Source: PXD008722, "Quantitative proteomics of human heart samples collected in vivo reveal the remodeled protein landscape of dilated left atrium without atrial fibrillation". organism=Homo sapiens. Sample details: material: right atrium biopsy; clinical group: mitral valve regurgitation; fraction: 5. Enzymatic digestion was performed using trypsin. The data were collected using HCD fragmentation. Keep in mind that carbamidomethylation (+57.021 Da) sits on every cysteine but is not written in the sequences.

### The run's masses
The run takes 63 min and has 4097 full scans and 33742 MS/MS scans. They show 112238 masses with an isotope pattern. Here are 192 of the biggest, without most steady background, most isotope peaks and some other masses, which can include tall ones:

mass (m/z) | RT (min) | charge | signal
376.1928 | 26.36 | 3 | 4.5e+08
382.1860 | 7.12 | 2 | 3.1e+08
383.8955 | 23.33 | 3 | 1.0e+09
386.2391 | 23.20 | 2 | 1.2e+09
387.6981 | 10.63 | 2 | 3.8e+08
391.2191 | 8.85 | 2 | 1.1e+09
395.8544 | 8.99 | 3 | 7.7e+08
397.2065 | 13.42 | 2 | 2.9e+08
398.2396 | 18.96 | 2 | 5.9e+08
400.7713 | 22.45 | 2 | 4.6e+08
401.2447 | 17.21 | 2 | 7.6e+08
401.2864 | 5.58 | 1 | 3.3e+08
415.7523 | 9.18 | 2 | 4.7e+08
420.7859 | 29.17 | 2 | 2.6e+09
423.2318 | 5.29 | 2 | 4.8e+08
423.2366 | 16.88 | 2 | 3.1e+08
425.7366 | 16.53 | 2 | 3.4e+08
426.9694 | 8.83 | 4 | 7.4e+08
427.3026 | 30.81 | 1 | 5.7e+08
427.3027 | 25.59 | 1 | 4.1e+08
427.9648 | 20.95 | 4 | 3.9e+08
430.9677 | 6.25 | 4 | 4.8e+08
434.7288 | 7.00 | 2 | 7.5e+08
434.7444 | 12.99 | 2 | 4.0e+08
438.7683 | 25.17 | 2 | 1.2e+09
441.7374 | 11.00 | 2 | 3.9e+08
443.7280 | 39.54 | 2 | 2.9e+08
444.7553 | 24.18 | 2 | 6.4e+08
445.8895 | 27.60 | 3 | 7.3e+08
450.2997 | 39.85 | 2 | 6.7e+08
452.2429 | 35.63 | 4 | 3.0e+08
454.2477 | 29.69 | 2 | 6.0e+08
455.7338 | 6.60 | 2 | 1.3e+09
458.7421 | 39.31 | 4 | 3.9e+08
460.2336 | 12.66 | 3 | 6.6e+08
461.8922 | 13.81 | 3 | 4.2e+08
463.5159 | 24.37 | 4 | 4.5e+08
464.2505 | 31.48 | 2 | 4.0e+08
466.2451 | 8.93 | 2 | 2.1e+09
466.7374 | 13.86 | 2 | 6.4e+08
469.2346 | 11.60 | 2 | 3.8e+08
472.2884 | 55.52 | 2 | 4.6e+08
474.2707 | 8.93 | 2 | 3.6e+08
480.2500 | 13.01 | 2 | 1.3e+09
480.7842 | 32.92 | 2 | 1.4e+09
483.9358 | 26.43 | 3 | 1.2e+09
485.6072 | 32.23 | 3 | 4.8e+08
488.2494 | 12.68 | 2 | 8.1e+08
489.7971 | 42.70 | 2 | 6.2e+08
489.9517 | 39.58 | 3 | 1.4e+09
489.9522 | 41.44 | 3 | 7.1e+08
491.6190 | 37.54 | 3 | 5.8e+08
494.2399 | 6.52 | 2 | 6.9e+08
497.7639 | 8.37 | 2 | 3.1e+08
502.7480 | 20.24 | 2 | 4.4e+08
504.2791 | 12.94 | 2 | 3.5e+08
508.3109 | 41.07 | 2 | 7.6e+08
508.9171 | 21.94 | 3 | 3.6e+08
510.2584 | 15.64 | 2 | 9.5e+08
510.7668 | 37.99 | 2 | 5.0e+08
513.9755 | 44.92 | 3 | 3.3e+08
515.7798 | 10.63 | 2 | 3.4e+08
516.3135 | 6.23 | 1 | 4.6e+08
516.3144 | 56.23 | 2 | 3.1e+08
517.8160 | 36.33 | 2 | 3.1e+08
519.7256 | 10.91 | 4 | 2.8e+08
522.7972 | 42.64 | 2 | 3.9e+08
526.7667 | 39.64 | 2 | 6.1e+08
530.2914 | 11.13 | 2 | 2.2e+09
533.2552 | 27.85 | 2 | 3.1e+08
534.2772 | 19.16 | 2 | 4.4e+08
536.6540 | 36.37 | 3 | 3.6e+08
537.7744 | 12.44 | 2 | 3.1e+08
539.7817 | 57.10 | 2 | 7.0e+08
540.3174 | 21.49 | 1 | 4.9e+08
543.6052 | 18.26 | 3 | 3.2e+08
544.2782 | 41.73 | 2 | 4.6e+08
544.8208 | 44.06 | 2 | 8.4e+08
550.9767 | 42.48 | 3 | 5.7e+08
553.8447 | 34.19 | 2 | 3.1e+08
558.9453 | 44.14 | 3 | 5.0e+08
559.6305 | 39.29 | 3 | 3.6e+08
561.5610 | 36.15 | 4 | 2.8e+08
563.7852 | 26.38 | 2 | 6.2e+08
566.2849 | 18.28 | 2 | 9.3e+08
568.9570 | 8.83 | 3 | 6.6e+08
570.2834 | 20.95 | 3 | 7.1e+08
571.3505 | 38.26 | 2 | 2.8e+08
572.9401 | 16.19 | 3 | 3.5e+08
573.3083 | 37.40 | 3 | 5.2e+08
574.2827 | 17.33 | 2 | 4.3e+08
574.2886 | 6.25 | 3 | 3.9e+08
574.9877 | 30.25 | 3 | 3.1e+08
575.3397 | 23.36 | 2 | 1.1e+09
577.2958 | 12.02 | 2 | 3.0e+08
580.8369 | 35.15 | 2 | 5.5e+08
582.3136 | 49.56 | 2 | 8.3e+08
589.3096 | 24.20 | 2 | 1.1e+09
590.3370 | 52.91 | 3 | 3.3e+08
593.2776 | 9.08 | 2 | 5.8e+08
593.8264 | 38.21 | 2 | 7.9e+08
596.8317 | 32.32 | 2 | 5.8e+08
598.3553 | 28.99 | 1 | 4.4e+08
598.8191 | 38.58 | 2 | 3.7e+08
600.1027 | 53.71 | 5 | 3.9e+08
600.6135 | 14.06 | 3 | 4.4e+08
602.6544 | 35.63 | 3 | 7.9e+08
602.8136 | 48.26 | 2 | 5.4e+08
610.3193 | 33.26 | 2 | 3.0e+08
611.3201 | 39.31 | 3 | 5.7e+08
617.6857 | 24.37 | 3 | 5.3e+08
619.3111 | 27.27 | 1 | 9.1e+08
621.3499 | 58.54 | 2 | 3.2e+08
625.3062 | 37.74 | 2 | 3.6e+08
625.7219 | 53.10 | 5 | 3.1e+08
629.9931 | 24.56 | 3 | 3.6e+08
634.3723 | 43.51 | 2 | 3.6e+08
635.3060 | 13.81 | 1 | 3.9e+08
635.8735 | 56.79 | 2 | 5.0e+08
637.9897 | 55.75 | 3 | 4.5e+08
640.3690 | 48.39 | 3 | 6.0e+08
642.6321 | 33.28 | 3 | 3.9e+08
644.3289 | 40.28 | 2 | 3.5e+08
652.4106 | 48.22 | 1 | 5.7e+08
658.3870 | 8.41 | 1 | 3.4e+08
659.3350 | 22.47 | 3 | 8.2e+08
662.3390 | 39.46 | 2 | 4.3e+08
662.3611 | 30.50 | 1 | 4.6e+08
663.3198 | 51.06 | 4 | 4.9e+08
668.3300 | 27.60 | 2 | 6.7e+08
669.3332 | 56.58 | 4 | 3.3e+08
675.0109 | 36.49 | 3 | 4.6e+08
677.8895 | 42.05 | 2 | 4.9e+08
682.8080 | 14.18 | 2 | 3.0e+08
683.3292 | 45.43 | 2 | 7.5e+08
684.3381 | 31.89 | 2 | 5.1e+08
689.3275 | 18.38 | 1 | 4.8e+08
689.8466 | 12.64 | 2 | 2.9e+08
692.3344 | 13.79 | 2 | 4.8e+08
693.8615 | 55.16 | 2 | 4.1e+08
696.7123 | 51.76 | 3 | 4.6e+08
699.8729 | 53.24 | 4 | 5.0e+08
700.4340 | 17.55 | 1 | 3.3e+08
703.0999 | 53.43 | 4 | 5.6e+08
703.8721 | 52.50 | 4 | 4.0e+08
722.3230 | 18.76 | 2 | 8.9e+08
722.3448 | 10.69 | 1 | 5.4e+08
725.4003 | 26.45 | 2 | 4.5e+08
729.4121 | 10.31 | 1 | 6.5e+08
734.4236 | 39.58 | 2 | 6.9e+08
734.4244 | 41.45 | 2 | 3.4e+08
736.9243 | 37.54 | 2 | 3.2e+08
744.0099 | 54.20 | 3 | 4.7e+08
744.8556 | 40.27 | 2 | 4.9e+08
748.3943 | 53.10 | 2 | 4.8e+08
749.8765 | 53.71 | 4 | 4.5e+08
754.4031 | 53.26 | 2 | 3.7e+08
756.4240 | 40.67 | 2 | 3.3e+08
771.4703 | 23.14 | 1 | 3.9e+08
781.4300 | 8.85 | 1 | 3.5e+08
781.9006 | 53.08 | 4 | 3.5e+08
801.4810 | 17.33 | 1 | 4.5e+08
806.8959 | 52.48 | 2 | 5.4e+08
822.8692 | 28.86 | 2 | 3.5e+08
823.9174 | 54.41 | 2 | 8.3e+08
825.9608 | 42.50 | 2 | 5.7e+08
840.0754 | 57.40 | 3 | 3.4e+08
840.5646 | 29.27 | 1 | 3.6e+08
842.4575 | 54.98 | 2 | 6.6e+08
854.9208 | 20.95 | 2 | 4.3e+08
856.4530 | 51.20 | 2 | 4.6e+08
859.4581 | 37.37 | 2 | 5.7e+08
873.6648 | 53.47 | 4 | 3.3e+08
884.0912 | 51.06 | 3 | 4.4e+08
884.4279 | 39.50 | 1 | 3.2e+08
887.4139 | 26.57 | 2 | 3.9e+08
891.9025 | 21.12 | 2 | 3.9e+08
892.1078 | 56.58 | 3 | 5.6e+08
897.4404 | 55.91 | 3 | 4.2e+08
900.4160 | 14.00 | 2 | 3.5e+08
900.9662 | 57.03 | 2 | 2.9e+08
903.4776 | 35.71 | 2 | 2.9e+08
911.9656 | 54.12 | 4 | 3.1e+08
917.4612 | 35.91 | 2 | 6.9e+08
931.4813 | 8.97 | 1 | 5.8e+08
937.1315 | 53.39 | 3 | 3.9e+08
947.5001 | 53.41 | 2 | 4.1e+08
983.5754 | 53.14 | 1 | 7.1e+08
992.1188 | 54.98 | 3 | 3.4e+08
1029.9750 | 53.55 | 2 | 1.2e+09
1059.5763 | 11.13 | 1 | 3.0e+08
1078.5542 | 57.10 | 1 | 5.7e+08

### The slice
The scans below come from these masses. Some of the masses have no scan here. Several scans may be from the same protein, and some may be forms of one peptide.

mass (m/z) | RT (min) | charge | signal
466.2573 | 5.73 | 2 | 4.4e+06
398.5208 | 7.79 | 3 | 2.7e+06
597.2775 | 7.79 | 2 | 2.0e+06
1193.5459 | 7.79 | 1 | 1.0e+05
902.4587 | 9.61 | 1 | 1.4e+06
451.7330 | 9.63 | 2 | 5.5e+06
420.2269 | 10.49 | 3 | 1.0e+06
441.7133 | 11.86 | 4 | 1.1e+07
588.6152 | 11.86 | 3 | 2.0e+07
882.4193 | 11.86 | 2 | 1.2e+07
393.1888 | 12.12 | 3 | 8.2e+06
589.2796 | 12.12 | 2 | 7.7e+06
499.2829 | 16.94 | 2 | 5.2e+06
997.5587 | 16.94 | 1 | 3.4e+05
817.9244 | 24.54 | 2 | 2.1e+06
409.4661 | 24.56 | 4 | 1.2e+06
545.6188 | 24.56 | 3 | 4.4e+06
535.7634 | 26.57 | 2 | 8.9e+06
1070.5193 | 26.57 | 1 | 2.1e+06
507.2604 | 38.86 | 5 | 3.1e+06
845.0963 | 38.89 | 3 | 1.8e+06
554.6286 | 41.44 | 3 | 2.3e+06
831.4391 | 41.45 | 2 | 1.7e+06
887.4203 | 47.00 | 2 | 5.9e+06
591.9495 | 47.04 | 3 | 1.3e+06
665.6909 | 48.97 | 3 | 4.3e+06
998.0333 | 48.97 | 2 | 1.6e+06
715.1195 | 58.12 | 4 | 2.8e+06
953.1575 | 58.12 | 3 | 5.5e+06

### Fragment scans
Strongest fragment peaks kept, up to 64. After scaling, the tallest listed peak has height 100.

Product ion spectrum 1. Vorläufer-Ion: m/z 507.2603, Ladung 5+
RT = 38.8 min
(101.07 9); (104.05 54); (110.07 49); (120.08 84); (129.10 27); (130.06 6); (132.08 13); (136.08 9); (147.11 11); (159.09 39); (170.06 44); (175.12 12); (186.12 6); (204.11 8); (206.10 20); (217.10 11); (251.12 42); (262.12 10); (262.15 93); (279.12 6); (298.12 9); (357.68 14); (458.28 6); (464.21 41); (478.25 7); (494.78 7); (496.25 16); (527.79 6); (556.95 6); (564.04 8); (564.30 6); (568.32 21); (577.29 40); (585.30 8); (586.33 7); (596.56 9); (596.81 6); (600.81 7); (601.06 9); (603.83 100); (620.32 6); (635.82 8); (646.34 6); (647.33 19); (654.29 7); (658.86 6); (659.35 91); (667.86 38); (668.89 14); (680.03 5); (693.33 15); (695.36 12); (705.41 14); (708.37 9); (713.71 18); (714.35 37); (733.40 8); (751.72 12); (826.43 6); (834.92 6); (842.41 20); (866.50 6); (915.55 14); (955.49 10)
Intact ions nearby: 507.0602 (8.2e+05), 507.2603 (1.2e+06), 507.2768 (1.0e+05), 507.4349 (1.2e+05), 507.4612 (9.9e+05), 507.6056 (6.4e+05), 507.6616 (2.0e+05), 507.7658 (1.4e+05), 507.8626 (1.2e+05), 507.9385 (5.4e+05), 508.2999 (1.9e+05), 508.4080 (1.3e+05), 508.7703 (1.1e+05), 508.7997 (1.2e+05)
Interpretation: MFNTTRIPGKDTDVLQHLSDSR picked at isotope +1, 99%
Protein: Carnitine O-palmitoyltransferase 1, muscle isoform (CPT1B, Q92523)
Peak labels: 101.07: immonium Q, 104.05: immonium M, 110.07: immonium H, 120.08: immonium F, 175.12: y1, 186.12: int. GK, 251.12: a2, 262.12: int. FN, 262.15: y2, 279.12: b2, 357.68: y6++, 464.21: y4, 478.25: y8++, 527.79: y9++, 577.29: y5, 585.30: y10++, 635.82: y11++, 646.34: y17+++, 680.03: y18+++, 693.33: y12++, 713.71: y19+++, 714.35: y6, 751.72: y20+++, 842.41: y7, 955.49: y8

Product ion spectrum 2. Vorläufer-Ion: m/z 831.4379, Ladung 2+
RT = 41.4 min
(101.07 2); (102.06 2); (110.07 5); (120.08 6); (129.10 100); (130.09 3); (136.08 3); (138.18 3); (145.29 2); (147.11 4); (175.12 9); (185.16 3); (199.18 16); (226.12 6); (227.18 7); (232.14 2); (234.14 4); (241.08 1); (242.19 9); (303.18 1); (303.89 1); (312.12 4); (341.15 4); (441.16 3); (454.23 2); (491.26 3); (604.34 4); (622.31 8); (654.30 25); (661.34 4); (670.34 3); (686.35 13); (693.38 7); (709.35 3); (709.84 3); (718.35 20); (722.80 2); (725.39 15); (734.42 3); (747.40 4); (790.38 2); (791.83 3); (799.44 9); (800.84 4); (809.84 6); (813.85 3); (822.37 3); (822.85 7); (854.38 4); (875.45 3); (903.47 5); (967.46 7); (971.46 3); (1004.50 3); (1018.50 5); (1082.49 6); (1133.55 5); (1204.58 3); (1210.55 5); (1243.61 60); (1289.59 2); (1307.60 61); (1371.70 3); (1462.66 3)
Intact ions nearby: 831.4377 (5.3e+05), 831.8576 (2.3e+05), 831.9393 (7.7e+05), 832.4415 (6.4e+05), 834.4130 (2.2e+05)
Interpretation: LLKPQDLEM[Oxidation]QFQR, 99%
Protein: Carnitine O-palmitoyltransferase 1, muscle isoform (CPT1B, Q92523)
Peak labels: 101.07: immonium Q, 102.06: immonium E, 120.08: immonium F, 175.12: y1, 199.18: a2, 227.18: b2, 303.18: y2, 341.15: int. PQD, 454.23: int. PQDL, 622.31: y10-CH4SO++, 654.30: y10++, 661.34: y5-CH4SO, 686.35: y11-CH4SO++, 709.35: y11-H2O++, 709.84: y11-NH3++, 718.35: y11++, 799.44: parent-CH4SO++, 854.38: y6, 903.47: y7-CH4SO, 967.46: y7, 1018.50: y8-CH4SO, 1082.49: y8, 1210.55: y9, 1243.61: y10-CH4SO, 1289.59: y10-H2O, 1307.60: y10, 1371.70: y11-CH4SO

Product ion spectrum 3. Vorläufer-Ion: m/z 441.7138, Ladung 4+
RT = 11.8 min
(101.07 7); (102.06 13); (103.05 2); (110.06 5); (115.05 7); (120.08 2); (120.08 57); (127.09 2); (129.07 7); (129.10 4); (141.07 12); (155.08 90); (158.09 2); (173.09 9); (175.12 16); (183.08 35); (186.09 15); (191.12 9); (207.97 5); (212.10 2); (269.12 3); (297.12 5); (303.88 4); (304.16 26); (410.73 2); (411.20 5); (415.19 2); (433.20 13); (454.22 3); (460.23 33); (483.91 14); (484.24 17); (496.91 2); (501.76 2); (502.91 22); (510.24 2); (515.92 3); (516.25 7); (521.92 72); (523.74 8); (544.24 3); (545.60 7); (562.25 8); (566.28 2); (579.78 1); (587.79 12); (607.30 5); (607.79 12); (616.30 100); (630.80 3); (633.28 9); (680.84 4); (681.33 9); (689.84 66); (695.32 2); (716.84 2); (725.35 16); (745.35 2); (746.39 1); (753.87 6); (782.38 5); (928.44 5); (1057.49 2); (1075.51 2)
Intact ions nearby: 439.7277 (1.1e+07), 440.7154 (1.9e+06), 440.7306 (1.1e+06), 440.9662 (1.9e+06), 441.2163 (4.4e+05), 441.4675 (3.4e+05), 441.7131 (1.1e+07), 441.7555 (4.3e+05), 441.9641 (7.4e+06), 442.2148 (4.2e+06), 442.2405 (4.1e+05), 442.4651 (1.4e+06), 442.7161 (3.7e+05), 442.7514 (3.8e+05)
Interpretation: EAGGAFGKREQAEEER, 99%
Protein: ATPase inhibitor, mitochondrial (ATP5IF1, Q9UII2)
Peak labels: 101.07: immonium Q, 102.06: a1, 115.05: int. GG, 120.08: immonium F, 129.07: int. AG, 158.09: y1-NH3, 173.09: a2, 175.12: y1, 183.08: b2-H2O, 186.09: int. AGG, 297.12: b4-H2O, 304.16: y2, 411.20: y10+++, 415.19: y3-H2O, 433.20: y3, 460.23: y11+++, 483.91: y12+++, 484.24: y12+++ M+1, 502.91: y13+++, 521.92: y14+++, 523.74: y8++, 544.24: y4-H2O, 545.60: y15+++, 562.25: y4, 566.28: b11++, 587.79: y9++, 607.30: y10-H2O++, 607.79: y10-NH3++, 616.30: y10++, 633.28: y5, 680.84: y11-H2O++, 681.33: y11-NH3++, 689.84: y11++, 716.84: y12-NH3++, 725.35: y12++, 745.35: y13-NH3++, 753.87: y13++, 782.38: y14++

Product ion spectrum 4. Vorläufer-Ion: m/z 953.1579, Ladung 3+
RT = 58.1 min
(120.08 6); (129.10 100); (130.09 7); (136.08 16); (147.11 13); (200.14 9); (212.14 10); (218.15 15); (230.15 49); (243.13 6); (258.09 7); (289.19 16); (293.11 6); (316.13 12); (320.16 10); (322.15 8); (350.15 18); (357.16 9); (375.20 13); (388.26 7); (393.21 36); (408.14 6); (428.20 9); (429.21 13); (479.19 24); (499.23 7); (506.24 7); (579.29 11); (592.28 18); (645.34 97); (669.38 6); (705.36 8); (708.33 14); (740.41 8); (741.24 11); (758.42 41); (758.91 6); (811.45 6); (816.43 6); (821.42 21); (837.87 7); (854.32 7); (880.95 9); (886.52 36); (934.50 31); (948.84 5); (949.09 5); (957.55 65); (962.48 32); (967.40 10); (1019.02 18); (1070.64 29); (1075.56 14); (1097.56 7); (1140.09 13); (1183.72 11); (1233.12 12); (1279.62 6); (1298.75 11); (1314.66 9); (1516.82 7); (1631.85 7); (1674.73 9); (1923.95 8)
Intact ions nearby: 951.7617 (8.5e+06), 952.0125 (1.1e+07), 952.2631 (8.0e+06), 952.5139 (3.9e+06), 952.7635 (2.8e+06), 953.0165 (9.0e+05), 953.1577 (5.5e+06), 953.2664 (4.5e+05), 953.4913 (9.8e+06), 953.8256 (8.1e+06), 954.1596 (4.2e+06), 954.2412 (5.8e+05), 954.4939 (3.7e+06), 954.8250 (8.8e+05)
Interpretation: TKYWELIYEDSMDLIAKLPCVAAK, 99%
Protein: Citrate synthase, mitochondrial (CS, O75390)
Peak labels: 129.10: y1-H2O, 130.09: y1-NH3, 136.08: immonium Y, 147.11: y1, 200.14: y2-H2O, 212.14: b2-H2O, 218.15: y2, 230.15: b2, 243.13: int. EL, 258.09: int. PC, 289.19: y3, 293.11: int. YE, 316.13: int. WE, 322.15: int. YW-CO, 350.15: int. YW, 357.16: int. PCV, 375.20: b3-H2O, 388.26: y4, 393.21: b3, 408.14: int. YED, 428.20: int. PCVA, 429.21: int. WEL, 479.19: int. YWE, 499.23: int. PCVAA, 579.29: b4, 592.28: int. YWEL, 645.34: y6, 708.33: b5, 758.42: y7, 758.91: y14++, 816.43: y15++, 821.42: b6, 837.87: b13++, 880.95: y16++, 886.52: y8, 934.50: b7, 957.55: y9, 962.48: y17++, 1019.02: y18++, 1070.64: y10, 1075.56: y19++, 1097.56: b8, 1140.09: y20++, 1183.72: y11, 1233.12: y21++, 1298.75: y12, 1314.66: y22++, 1516.82: y14, 1631.85: y15, 1674.73: b13, 1923.95: y17

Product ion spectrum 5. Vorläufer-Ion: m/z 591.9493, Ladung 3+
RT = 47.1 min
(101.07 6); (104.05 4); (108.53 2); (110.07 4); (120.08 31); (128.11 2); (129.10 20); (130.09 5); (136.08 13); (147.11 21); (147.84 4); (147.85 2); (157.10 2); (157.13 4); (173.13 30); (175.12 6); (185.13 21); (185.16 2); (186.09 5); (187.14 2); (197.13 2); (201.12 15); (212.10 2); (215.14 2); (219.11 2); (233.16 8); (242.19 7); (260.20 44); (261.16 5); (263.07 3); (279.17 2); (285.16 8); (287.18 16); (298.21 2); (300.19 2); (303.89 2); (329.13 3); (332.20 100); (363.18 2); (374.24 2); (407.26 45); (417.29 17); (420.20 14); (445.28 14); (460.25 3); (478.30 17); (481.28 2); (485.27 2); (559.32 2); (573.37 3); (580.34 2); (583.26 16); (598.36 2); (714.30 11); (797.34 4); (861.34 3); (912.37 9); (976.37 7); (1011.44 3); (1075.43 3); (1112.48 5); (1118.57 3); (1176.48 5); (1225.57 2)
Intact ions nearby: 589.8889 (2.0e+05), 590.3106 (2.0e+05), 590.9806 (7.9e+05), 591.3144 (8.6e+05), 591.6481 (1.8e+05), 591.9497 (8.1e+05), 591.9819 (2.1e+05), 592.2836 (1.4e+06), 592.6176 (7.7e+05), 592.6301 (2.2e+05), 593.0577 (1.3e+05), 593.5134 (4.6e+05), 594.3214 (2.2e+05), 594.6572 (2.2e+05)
Interpretation: TVVGQITVDM[Oxidation]MYGGMR, 98%
Protein: Citrate synthase, mitochondrial (CS, O75390)
Peak labels: 101.07: immonium Q, 104.05: immonium M, 136.08: immonium Y, 173.13: a2, 175.12: y1, 201.12: b2, 285.16: int. VGQ, 300.19: b3, 363.18: y3, 420.20: y4, 485.27: b5, 580.34: b6-H2O, 583.26: y5, 598.36: b6, 714.30: y6, 797.34: y7-CH4SO, 861.34: y7, 912.37: y8-CH4SO, 976.37: y8, 1011.44: y9-CH4SO, 1075.43: y9, 1112.48: y10-CH4SO, 1176.48: y10, 1225.57: y11-CH4SO

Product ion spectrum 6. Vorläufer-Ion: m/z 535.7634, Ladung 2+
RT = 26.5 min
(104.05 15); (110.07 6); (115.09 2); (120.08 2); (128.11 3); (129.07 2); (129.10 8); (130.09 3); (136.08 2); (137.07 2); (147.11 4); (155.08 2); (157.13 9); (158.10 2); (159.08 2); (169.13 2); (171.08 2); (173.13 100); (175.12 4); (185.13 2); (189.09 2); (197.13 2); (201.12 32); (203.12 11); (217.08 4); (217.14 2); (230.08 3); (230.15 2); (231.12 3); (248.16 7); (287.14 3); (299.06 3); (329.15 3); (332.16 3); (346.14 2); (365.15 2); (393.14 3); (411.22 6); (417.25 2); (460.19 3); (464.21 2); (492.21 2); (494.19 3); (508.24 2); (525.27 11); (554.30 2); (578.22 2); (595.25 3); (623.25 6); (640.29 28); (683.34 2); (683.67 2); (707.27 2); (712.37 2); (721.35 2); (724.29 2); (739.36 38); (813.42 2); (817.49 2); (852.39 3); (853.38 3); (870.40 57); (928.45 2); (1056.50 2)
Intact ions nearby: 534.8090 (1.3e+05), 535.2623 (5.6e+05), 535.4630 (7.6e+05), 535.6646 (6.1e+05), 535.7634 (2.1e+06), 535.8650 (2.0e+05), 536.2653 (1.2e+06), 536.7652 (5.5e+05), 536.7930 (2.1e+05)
Interpretation: SLMVDNYTK, 99%
Protein: Isoform 4 of Microtubule-associated protein 4 (MAP4, P27816-4)
Peak labels: 104.05: immonium M, 129.10: y1-H2O, 130.09: y1-NH3, 136.08: immonium Y, 147.11: y1, 173.13: a2, 201.12: b2, 203.12: int. MV-CO, 230.08: int. DN, 230.15: y2-H2O, 231.12: int. MV, 248.16: y2, 329.15: int. VDN, 332.16: b3, 346.14: int. MVD, 393.14: int. DNY, 411.22: y3, 460.19: int. MVDN, 492.21: int. VDNY, 494.19: int. DNYT, 508.24: y4-NH3, 525.27: y4, 640.29: y5, 721.35: y6-H2O, 739.36: y6, 852.39: y7-H2O, 853.38: y7-NH3, 870.40: y7

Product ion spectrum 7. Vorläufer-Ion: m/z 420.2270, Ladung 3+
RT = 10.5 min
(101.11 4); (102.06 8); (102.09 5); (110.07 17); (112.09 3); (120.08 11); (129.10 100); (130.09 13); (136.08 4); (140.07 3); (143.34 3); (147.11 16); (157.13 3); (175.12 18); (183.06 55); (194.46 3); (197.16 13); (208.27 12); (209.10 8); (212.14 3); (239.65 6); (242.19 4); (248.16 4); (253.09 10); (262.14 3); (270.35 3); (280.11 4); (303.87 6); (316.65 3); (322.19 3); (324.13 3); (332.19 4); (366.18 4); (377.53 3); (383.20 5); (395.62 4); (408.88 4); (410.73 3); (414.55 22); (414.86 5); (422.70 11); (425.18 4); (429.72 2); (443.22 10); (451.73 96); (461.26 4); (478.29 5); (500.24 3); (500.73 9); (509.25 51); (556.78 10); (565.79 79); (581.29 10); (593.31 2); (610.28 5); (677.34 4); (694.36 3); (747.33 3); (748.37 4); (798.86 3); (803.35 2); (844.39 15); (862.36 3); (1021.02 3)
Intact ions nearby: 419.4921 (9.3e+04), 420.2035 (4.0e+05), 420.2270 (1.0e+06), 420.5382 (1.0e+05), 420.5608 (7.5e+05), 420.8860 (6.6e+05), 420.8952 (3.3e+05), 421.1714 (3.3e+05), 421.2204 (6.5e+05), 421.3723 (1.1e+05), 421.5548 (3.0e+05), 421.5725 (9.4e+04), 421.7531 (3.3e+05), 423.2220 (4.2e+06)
Interpretation: KLDHATDRFR, 99%
Protein: Dystonin (DST, Q03001)
Peak labels: 101.11: a1, 110.07: immonium H, 112.09: immonium R-NH3, 120.08: immonium F, 175.12: y1, 209.10: int. HA, 239.65: y3++, 242.19: b2, 253.09: int. DH, 322.19: y2, 324.13: int. DHA, 366.18: int. LDH, 377.53: y9+++, 383.20: y6++, 414.55: parent-NH3+++, 425.18: int. DHAT, 443.22: y7-NH3++, 451.73: y7++, 461.26: y3-NH3, 478.29: y3, 500.24: y8-H2O++, 500.73: y8-NH3++, 509.25: y8++, 556.78: y9-H2O++, 565.79: y9++, 593.31: y4, 677.34: y5-NH3, 694.36: y5, 748.37: y6-NH3

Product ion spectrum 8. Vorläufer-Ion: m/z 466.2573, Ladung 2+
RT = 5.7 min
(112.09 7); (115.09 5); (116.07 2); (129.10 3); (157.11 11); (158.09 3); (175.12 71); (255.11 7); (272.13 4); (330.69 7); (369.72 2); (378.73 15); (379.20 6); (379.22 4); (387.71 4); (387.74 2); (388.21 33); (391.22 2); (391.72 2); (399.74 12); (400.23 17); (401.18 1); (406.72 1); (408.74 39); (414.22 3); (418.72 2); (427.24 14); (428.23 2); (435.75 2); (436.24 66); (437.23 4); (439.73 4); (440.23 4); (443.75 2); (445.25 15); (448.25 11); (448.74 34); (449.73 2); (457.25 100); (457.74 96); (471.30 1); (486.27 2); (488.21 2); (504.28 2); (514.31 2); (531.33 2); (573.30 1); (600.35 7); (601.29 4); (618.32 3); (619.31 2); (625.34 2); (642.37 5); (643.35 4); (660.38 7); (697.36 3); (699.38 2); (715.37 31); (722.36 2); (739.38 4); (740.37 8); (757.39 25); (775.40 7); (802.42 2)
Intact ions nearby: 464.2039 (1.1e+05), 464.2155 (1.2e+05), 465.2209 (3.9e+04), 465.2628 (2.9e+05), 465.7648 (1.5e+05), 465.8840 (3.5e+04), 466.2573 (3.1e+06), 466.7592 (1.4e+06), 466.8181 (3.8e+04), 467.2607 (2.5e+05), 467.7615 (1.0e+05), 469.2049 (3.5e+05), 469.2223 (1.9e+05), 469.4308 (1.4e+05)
Interpretation: DRESLRR, 98%
Protein: Eukaryotic translation initiation factor 3 subunit A (EIF3A, Q14152)
Peak labels: 112.09: immonium R-NH3, 157.11: y1-H2O, 158.09: y1-NH3, 175.12: y1, 255.11: b2-NH3, 272.13: b2, 330.69: y5++, 379.20: b6++, 399.74: y6-H2O++, 400.23: y6-NH3++, 401.18: b3, 408.74: y6++, 457.25: parent-H2O++, 457.74: parent-NH3++, 486.27: int. RESL, 488.21: b4, 514.31: y4-NH3, 531.33: y4, 573.30: a5, 601.29: b5, 642.37: y5-H2O, 643.35: y5-NH3, 660.38: y5, 739.38: b6-H2O, 740.37: b6-NH3, 757.39: b6

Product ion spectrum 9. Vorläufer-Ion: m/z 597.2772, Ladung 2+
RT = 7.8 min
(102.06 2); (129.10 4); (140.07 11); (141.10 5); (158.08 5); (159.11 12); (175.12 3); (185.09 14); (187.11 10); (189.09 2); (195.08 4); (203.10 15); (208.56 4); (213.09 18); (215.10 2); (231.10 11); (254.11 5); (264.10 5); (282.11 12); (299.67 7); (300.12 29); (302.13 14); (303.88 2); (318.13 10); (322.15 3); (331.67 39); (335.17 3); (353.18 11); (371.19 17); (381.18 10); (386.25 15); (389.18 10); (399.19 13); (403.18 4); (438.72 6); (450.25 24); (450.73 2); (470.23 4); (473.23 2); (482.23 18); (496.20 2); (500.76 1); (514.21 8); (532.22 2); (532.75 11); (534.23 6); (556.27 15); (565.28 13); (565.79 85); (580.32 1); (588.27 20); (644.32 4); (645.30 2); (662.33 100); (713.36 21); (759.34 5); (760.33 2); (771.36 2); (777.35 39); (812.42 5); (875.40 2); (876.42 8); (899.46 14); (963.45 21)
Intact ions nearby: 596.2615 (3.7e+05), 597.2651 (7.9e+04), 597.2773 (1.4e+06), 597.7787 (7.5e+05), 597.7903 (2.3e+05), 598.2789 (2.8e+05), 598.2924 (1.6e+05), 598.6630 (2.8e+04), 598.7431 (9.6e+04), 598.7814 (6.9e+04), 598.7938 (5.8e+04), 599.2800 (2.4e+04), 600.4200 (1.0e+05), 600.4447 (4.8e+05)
Interpretation: ETSVDPDM[Oxidation]RK, 99%
Protein: Sepiapterin reductase (SPR, P35270)
Peak labels: 102.06: a1, 129.10: y1-H2O, 159.11: int. SV-CO, 187.11: int. SV, 189.09: int. TS, 203.10: a2, 213.09: b2-H2O, 215.10: int. VD, 231.10: b2, 299.67: y5-CH4SO++, 300.12: b3-H2O, 302.13: int. SVD, 318.13: b3, 331.67: y5++, 386.25: y3-CH4SO, 389.18: y6++, 399.19: b4-H2O, 403.18: int. TSVD, 438.72: y7++, 450.25: y3, 473.23: y8-H2O++, 482.23: y8++, 500.76: y9-CH4SO++, 514.21: b5-H2O, 532.22: b5, 532.75: y9++, 565.28: y4, 588.27: parent-H2O++, 644.32: y5-H2O, 645.30: y5-NH3, 662.33: y5, 713.36: y6-CH4SO, 759.34: y6-H2O, 760.33: y6-NH3, 777.35: y6, 812.42: y7-CH4SO, 876.42: y7, 899.46: y8-CH4SO, 963.45: y8

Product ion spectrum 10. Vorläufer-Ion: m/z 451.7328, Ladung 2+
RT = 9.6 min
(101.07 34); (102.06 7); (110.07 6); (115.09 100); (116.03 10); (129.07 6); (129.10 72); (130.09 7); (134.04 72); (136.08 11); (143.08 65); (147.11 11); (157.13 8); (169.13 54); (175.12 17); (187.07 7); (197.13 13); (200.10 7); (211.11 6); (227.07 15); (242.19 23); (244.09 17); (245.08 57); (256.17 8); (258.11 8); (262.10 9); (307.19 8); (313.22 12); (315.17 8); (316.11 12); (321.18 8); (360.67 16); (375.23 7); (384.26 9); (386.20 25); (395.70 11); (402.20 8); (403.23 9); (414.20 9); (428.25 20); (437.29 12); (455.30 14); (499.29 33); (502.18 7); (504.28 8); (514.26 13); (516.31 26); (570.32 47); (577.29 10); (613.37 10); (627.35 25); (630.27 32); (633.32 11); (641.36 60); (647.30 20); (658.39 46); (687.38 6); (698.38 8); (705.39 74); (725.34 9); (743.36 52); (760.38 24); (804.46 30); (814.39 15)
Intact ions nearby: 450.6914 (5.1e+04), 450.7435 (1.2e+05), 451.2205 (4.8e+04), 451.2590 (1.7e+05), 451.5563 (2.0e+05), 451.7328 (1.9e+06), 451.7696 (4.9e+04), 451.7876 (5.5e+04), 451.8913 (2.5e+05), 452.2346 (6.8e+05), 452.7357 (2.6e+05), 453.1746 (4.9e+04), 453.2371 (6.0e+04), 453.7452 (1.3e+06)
Interpretation: AALKADAQD, 99%
Protein: Small ribosomal subunit protein mS25 (MRPS25, P82663)
Peak labels: 101.07: immonium Q, 115.09: a2, 116.03: y1-H2O, 134.04: y1, 143.08: b2, 187.07: int. AD, 200.10: int. AQ, 242.19: int. LK, 244.09: y2-H2O, 245.08: y2-NH3, 256.17: b3, 258.11: int. ADA, 262.10: y2, 313.22: int. ALK, 315.17: int. KAD, 316.11: y3-NH3, 321.18: b7++, 384.26: b4, 386.20: int. KADA, 428.25: int. LKAD, 437.29: b5-H2O, 455.30: b5, 502.18: y5-NH3, 570.32: b6, 613.37: a7, 630.27: y6-NH3, 641.36: b7, 647.30: y6, 743.36: y7-NH3, 760.38: y7, 814.39: y8-NH3

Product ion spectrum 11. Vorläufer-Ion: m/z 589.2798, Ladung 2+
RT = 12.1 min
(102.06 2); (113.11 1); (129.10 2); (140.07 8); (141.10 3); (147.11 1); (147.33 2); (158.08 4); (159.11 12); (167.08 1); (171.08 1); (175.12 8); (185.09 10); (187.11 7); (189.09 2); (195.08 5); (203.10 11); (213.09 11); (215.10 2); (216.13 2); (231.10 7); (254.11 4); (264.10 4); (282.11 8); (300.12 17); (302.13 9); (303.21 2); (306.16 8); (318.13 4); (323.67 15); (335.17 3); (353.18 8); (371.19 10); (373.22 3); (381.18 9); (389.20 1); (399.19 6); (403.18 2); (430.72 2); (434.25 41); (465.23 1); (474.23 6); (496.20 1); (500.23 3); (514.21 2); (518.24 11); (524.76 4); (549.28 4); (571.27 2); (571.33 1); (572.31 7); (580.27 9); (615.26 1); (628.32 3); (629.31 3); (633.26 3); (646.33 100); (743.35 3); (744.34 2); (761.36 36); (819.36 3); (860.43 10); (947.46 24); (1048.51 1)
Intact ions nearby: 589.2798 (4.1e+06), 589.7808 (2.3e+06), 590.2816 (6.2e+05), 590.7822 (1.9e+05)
Against scan 9, the neutral mass is about 15.99 Da lighter. Recurring here: that scan's b2 and b3. Shifted by that mass, divided by the ion's charge: scan 9's y3 to 434.25, y4 to 549.28, y5 to 646.33, y5++ to 323.67, y6 to 761.36.
Interpretation: ETSVDPDMRK, 99%
Protein: Sepiapterin reductase (SPR, P35270)
Peak labels: 102.06: a1, 129.10: y1-H2O, 147.11: y1, 159.11: int. SV-CO, 171.08: int. TS-H2O, 187.11: int. SV, 189.09: int. TS, 203.10: a2, 213.09: b2-H2O, 215.10: int. VD, 231.10: b2, 300.12: b3-H2O, 302.13: int. SVD, 303.21: y2, 318.13: b3, 323.67: y5++, 381.18: y6++, 399.19: b4-H2O, 403.18: int. TSVD, 430.72: y7++, 434.25: y3, 465.23: y8-H2O++, 474.23: y8++, 500.23: int. PDMR, 514.21: b5-H2O, 524.76: y9++, 549.28: y4, 580.27: parent-H2O++, 628.32: y5-H2O, 629.31: y5-NH3, 646.33: y5, 743.35: y6-H2O, 744.34: y6-NH3, 761.36: y6, 860.43: y7, 947.46: y8, 1048.51: y9

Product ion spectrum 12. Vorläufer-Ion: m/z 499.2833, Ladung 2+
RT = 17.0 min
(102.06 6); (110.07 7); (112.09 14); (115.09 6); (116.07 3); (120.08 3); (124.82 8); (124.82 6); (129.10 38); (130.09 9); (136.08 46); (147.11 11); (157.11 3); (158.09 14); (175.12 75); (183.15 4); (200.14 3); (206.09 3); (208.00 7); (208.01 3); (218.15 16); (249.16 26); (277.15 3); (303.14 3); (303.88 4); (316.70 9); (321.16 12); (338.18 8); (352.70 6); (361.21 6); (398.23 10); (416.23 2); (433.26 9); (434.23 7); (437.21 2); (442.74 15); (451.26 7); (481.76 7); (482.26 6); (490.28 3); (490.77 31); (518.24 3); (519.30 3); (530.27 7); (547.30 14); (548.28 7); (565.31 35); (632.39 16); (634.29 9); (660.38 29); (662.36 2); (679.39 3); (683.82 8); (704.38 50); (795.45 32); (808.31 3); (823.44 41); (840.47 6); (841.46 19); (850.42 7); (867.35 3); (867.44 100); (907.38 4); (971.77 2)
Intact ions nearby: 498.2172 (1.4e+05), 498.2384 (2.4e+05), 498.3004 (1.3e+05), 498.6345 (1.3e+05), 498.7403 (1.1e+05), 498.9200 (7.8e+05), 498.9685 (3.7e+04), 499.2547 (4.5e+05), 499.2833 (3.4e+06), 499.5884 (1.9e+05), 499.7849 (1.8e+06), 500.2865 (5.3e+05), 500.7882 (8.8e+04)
Interpretation: IYRNLYR, 99%
Protein: Citrate synthase, mitochondrial (CS, O75390)
Peak labels: 112.09: immonium R-NH3, 136.08: immonium Y, 157.11: y1-H2O, 158.09: y1-NH3, 175.12: y1, 249.16: a2, 277.15: b2, 321.16: y2-NH3, 338.18: y2, 352.70: y5-NH3++, 361.21: y5++, 416.23: b3-NH3, 433.26: b3, 434.23: y6-NH3++, 442.74: y6++, 451.26: y3, 490.28: parent-H2O++, 490.77: parent-NH3++, 519.30: a4, 530.27: b4-NH3, 547.30: b4, 548.28: y4-NH3, 565.31: y4, 632.39: a5, 660.38: b5, 704.38: y5-NH3, 795.45: a6, 823.44: b6, 867.44: y6-NH3

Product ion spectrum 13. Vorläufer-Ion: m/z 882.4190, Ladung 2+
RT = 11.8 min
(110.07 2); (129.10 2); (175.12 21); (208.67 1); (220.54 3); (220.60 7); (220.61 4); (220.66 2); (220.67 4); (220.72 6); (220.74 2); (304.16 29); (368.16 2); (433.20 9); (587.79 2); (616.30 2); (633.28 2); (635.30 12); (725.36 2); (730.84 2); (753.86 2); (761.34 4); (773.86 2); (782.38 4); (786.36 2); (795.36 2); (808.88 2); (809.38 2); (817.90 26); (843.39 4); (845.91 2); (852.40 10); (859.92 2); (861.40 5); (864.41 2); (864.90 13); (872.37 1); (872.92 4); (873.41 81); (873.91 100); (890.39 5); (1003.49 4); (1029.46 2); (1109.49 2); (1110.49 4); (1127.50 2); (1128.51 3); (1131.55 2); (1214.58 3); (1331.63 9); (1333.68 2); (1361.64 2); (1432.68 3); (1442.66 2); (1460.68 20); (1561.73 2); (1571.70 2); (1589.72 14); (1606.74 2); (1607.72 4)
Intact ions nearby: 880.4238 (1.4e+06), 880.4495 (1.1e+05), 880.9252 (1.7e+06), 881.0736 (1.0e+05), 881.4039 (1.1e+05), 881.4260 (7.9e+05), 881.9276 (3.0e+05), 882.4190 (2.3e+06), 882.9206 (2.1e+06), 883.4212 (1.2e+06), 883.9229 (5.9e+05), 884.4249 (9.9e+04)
The same neutral mass as scan 3, in a different charge state and at about the same time. Recurring here: scan 3's y2, y3, y5, y9++, y10++, y12++, y13++ and y14++.
Interpretation: EAGGAFGKREQAEEER, 99%
Protein: ATPase inhibitor, mitochondrial (ATP5IF1, Q9UII2)
Peak labels: 175.12: y1, 304.16: y2, 368.16: b5-H2O, 433.20: y3, 587.79: y9++, 616.30: y10++, 633.28: y5, 725.36: y12++, 730.84: b14++, 753.86: y13++, 761.34: y6, 773.86: y14-NH3++, 782.38: y14++, 786.36: b15-H2O++, 795.36: b15++, 809.38: y15-NH3++, 817.90: y15++, 872.37: y7-H2O, 873.41: parent-H2O++, 873.91: parent-NH3++, 890.39: y7, 1003.49: b10, 1029.46: y8-NH3, 1131.55: b11, 1214.58: y10-NH3, 1331.63: b13, 1361.64: y11-NH3, 1432.68: y12-NH3, 1442.66: b14-H2O, 1460.68: b14, 1561.73: a15, 1571.70: b15-H2O, 1589.72: b15

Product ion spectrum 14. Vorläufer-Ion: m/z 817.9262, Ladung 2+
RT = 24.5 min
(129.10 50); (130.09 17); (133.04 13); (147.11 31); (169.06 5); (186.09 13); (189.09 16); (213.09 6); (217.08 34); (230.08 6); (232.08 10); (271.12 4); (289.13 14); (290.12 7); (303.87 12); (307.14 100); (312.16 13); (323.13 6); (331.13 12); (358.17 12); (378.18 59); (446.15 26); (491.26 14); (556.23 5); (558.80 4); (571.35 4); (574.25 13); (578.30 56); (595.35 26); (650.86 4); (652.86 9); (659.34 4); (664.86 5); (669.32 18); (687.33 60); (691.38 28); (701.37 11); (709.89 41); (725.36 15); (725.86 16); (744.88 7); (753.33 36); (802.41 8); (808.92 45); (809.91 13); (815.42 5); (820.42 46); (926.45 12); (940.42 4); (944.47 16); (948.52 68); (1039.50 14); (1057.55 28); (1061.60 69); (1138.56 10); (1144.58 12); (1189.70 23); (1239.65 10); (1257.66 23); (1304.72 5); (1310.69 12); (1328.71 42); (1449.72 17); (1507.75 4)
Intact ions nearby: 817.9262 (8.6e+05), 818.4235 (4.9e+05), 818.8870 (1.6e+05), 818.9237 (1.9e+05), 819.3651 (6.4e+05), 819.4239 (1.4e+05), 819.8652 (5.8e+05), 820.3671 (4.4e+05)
Interpretation: SENDKLKEISLACK, 99%
Protein: Isoform 4 of Microtubule-associated protein 4 (MAP4, P27816-4)
Peak labels: 129.10: y1-H2O, 130.09: y1-NH3, 133.04: immonium C(cam), 147.11: y1, 189.09: a2, 217.08: b2, 230.08: int. ND, 232.08: int. AC, 289.13: y2-H2O, 290.12: y2-NH3, 307.14: y2, 331.13: b3, 358.17: int. NDK, 378.18: y3, 446.15: b4, 491.26: y4, 556.23: b5-H2O, 574.25: b5, 578.30: y5, 595.35: y10++, 652.86: y11++, 659.34: a6, 664.86: b12++, 669.32: b6-H2O, 687.33: b6, 691.38: y6, 701.37: y12-NH3++, 709.89: y12++, 802.41: y7-H2O, 808.92: parent-H2O++, 815.42: b7, 820.42: y7, 926.45: b8-H2O, 944.47: b8, 948.52: y8, 1057.55: b9, 1061.60: y9, 1144.58: b10, 1189.70: y10, 1239.65: b11-H2O, 1257.66: b11, 1304.72: y11, 1310.69: b12-H2O, 1328.71: b12

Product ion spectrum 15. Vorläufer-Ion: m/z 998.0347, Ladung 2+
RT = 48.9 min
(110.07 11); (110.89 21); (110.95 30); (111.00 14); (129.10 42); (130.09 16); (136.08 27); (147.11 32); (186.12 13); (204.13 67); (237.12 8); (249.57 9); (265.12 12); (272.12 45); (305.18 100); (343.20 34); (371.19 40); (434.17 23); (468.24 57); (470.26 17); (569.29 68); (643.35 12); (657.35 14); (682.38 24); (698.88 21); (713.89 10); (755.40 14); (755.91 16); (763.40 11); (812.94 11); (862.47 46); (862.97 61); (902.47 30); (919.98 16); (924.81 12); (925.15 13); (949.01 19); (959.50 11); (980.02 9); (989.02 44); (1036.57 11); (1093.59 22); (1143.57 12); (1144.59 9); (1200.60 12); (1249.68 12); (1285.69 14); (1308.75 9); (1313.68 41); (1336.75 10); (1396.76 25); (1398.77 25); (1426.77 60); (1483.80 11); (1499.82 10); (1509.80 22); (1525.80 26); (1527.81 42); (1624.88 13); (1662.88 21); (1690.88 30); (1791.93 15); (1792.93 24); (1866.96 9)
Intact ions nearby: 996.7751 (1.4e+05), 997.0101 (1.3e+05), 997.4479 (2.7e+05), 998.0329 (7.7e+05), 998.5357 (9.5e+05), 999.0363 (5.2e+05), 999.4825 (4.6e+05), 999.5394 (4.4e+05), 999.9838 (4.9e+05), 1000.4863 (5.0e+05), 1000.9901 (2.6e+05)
Interpretation: VGDVVEFRGPSGLLTYTGK, 99%
Protein: NADH-cytochrome b5 reductase 1 (CYB5R1, Q9UHQ9)
Peak labels: 129.10: a2, 130.09: y1-NH3, 136.08: immonium Y, 147.11: y1, 186.12: y2-H2O, 204.13: y2, 237.12: int. TY-CO, 265.12: int. TY, 272.12: b3, 305.18: y3, 343.20: a4, 371.19: b4, 468.24: y4, 470.26: b5, 569.29: y5, 657.35: b13++, 682.38: y6, 698.88: y13++, 713.89: b14++, 755.40: b15-H2O++, 755.91: b15-H2O++ M+1, 763.40: y14++, 812.94: y15++, 862.47: y16++, 862.97: y16++ M+1, 902.47: b8, 919.98: y17++, 959.50: b9, 989.02: parent-H2O++, 1036.57: y10, 1093.59: y11, 1143.57: b11, 1200.60: b12, 1249.68: y12, 1285.69: a13, 1313.68: b13, 1396.76: y13, 1398.77: a14, 1426.77: b14, 1499.82: a15, 1509.80: b15-H2O, 1525.80: y14, 1527.81: b15, 1624.88: y15, 1662.88: a16, 1690.88: b16, 1791.93: b17, 1792.93: b17 M+1

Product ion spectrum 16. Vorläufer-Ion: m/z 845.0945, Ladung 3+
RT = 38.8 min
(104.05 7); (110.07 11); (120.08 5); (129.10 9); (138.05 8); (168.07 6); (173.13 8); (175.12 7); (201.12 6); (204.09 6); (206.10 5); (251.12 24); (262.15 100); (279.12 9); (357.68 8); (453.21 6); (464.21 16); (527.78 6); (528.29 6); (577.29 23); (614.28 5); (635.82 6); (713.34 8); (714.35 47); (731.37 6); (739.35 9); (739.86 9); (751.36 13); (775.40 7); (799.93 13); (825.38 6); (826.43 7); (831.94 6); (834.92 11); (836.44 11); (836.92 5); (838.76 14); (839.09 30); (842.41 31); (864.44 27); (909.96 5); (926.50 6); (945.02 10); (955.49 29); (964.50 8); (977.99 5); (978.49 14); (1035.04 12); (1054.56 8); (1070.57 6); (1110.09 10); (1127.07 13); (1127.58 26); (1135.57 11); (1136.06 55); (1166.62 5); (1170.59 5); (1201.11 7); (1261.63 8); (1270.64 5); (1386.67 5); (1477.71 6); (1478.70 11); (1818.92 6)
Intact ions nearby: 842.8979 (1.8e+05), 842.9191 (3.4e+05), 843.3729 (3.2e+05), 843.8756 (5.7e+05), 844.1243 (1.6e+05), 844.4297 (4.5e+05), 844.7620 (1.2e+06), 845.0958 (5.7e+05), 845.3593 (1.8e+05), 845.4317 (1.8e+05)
Interpretation: MFNTTRIPGKDTDVLQHLSDSR picked at isotope +2, 99%
Protein: Carnitine O-palmitoyltransferase 1, muscle isoform (CPT1B, Q92523)
Peak labels: 104.05: immonium M, 110.07: immonium H, 120.08: immonium F, 173.13: int. LS-CO, 175.12: y1, 201.12: int. LS, 251.12: a2, 262.15: y2, 279.12: b2, 357.68: y6++, 453.21: int. HLSD, 464.21: y4, 527.78: y9++, 528.29: y9++ M+1, 577.29: y5, 614.28: int. PGKDTD, 635.82: y11++, 714.35: y6, 739.35: b13++, 739.86: b13++ M+1, 751.36: b6, 825.38: y7-NH3, 836.44: a7, 836.92: b15-NH3++, 838.76: parent-NH3+++, 839.09: parent-NH3+++ M+1, 842.41: y7, 864.44: b7, 955.49: y8, 977.99: b17++, 978.49: b17++ M+1, 1054.56: y9, 1127.07: y20++, 1127.58: y20++ M+1, 1135.57: b20++, 1136.06: b20++ M+1, 1261.63: b11, 1270.64: y11, 1477.71: b13

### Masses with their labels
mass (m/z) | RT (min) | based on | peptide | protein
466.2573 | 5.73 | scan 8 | DRESLRR | EIF3A
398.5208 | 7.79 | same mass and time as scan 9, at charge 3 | ETSVDPDM[Oxidation]RK | SPR
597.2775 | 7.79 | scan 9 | ETSVDPDM[Oxidation]RK | SPR
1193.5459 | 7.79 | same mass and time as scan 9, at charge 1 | ETSVDPDM[Oxidation]RK | SPR
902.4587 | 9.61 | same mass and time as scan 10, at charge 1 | AALKADAQD | MRPS25
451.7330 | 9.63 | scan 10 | AALKADAQD | MRPS25
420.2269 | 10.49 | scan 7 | KLDHATDRFR | DST
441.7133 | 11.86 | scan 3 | EAGGAFGKREQAEEER | ATP5IF1
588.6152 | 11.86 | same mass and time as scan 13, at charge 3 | EAGGAFGKREQAEEER | ATP5IF1
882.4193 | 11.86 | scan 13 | EAGGAFGKREQAEEER | ATP5IF1
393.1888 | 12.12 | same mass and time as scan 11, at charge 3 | ETSVDPDMRK | SPR
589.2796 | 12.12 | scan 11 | ETSVDPDMRK | SPR
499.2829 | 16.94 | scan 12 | IYRNLYR | CS
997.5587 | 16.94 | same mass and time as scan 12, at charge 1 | IYRNLYR | CS
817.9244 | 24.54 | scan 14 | SENDKLKEISLACK | MAP4
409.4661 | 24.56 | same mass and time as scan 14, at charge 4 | SENDKLKEISLACK | MAP4
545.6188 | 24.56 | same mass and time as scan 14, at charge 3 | SENDKLKEISLACK | MAP4
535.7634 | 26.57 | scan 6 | SLMVDNYTK | MAP4
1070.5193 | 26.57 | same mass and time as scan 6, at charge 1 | SLMVDNYTK | MAP4
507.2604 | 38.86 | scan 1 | MFNTTRIPGKDTDVLQHLSDSR picked at isotope +1 | CPT1B
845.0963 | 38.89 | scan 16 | MFNTTRIPGKDTDVLQHLSDSR picked at isotope +2 | CPT1B
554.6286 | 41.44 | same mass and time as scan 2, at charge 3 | LLKPQDLEM[Oxidation]QFQR | CPT1B
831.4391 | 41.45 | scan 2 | LLKPQDLEM[Oxidation]QFQR | CPT1B
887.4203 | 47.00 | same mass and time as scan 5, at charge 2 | TVVGQITVDM[Oxidation]MYGGMR | CS
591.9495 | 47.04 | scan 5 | TVVGQITVDM[Oxidation]MYGGMR | CS
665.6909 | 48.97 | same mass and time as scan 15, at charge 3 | VGDVVEFRGPSGLLTYTGK | CYB5R1
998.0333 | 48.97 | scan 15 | VGDVVEFRGPSGLLTYTGK | CYB5R1
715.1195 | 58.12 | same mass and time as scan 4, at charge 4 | TKYWELIYEDSMDLIAKLPCVAAK | CS
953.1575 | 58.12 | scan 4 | TKYWELIYEDSMDLIAKLPCVAAK | CS

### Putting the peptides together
- Scans 1, 2 and 16: 2 peptides of Carnitine O-palmitoyltransferase 1, muscle isoform (CPT1B, Q92523). These scans cover residues 312-333 and 354-366 of its 772 residues.
- Scans 4, 5 and 12: 3 peptides of Citrate synthase, mitochondrial (CS, O75390). These scans cover residues 58-73 and 192-222 of its 466 residues.
- Scans 6 and 14: 2 peptides of Isoform 4 of Microtubule-associated protein 4 (MAP4, P27816-4). These scans cover residues 83-91 and 272-285 of its 872 residues.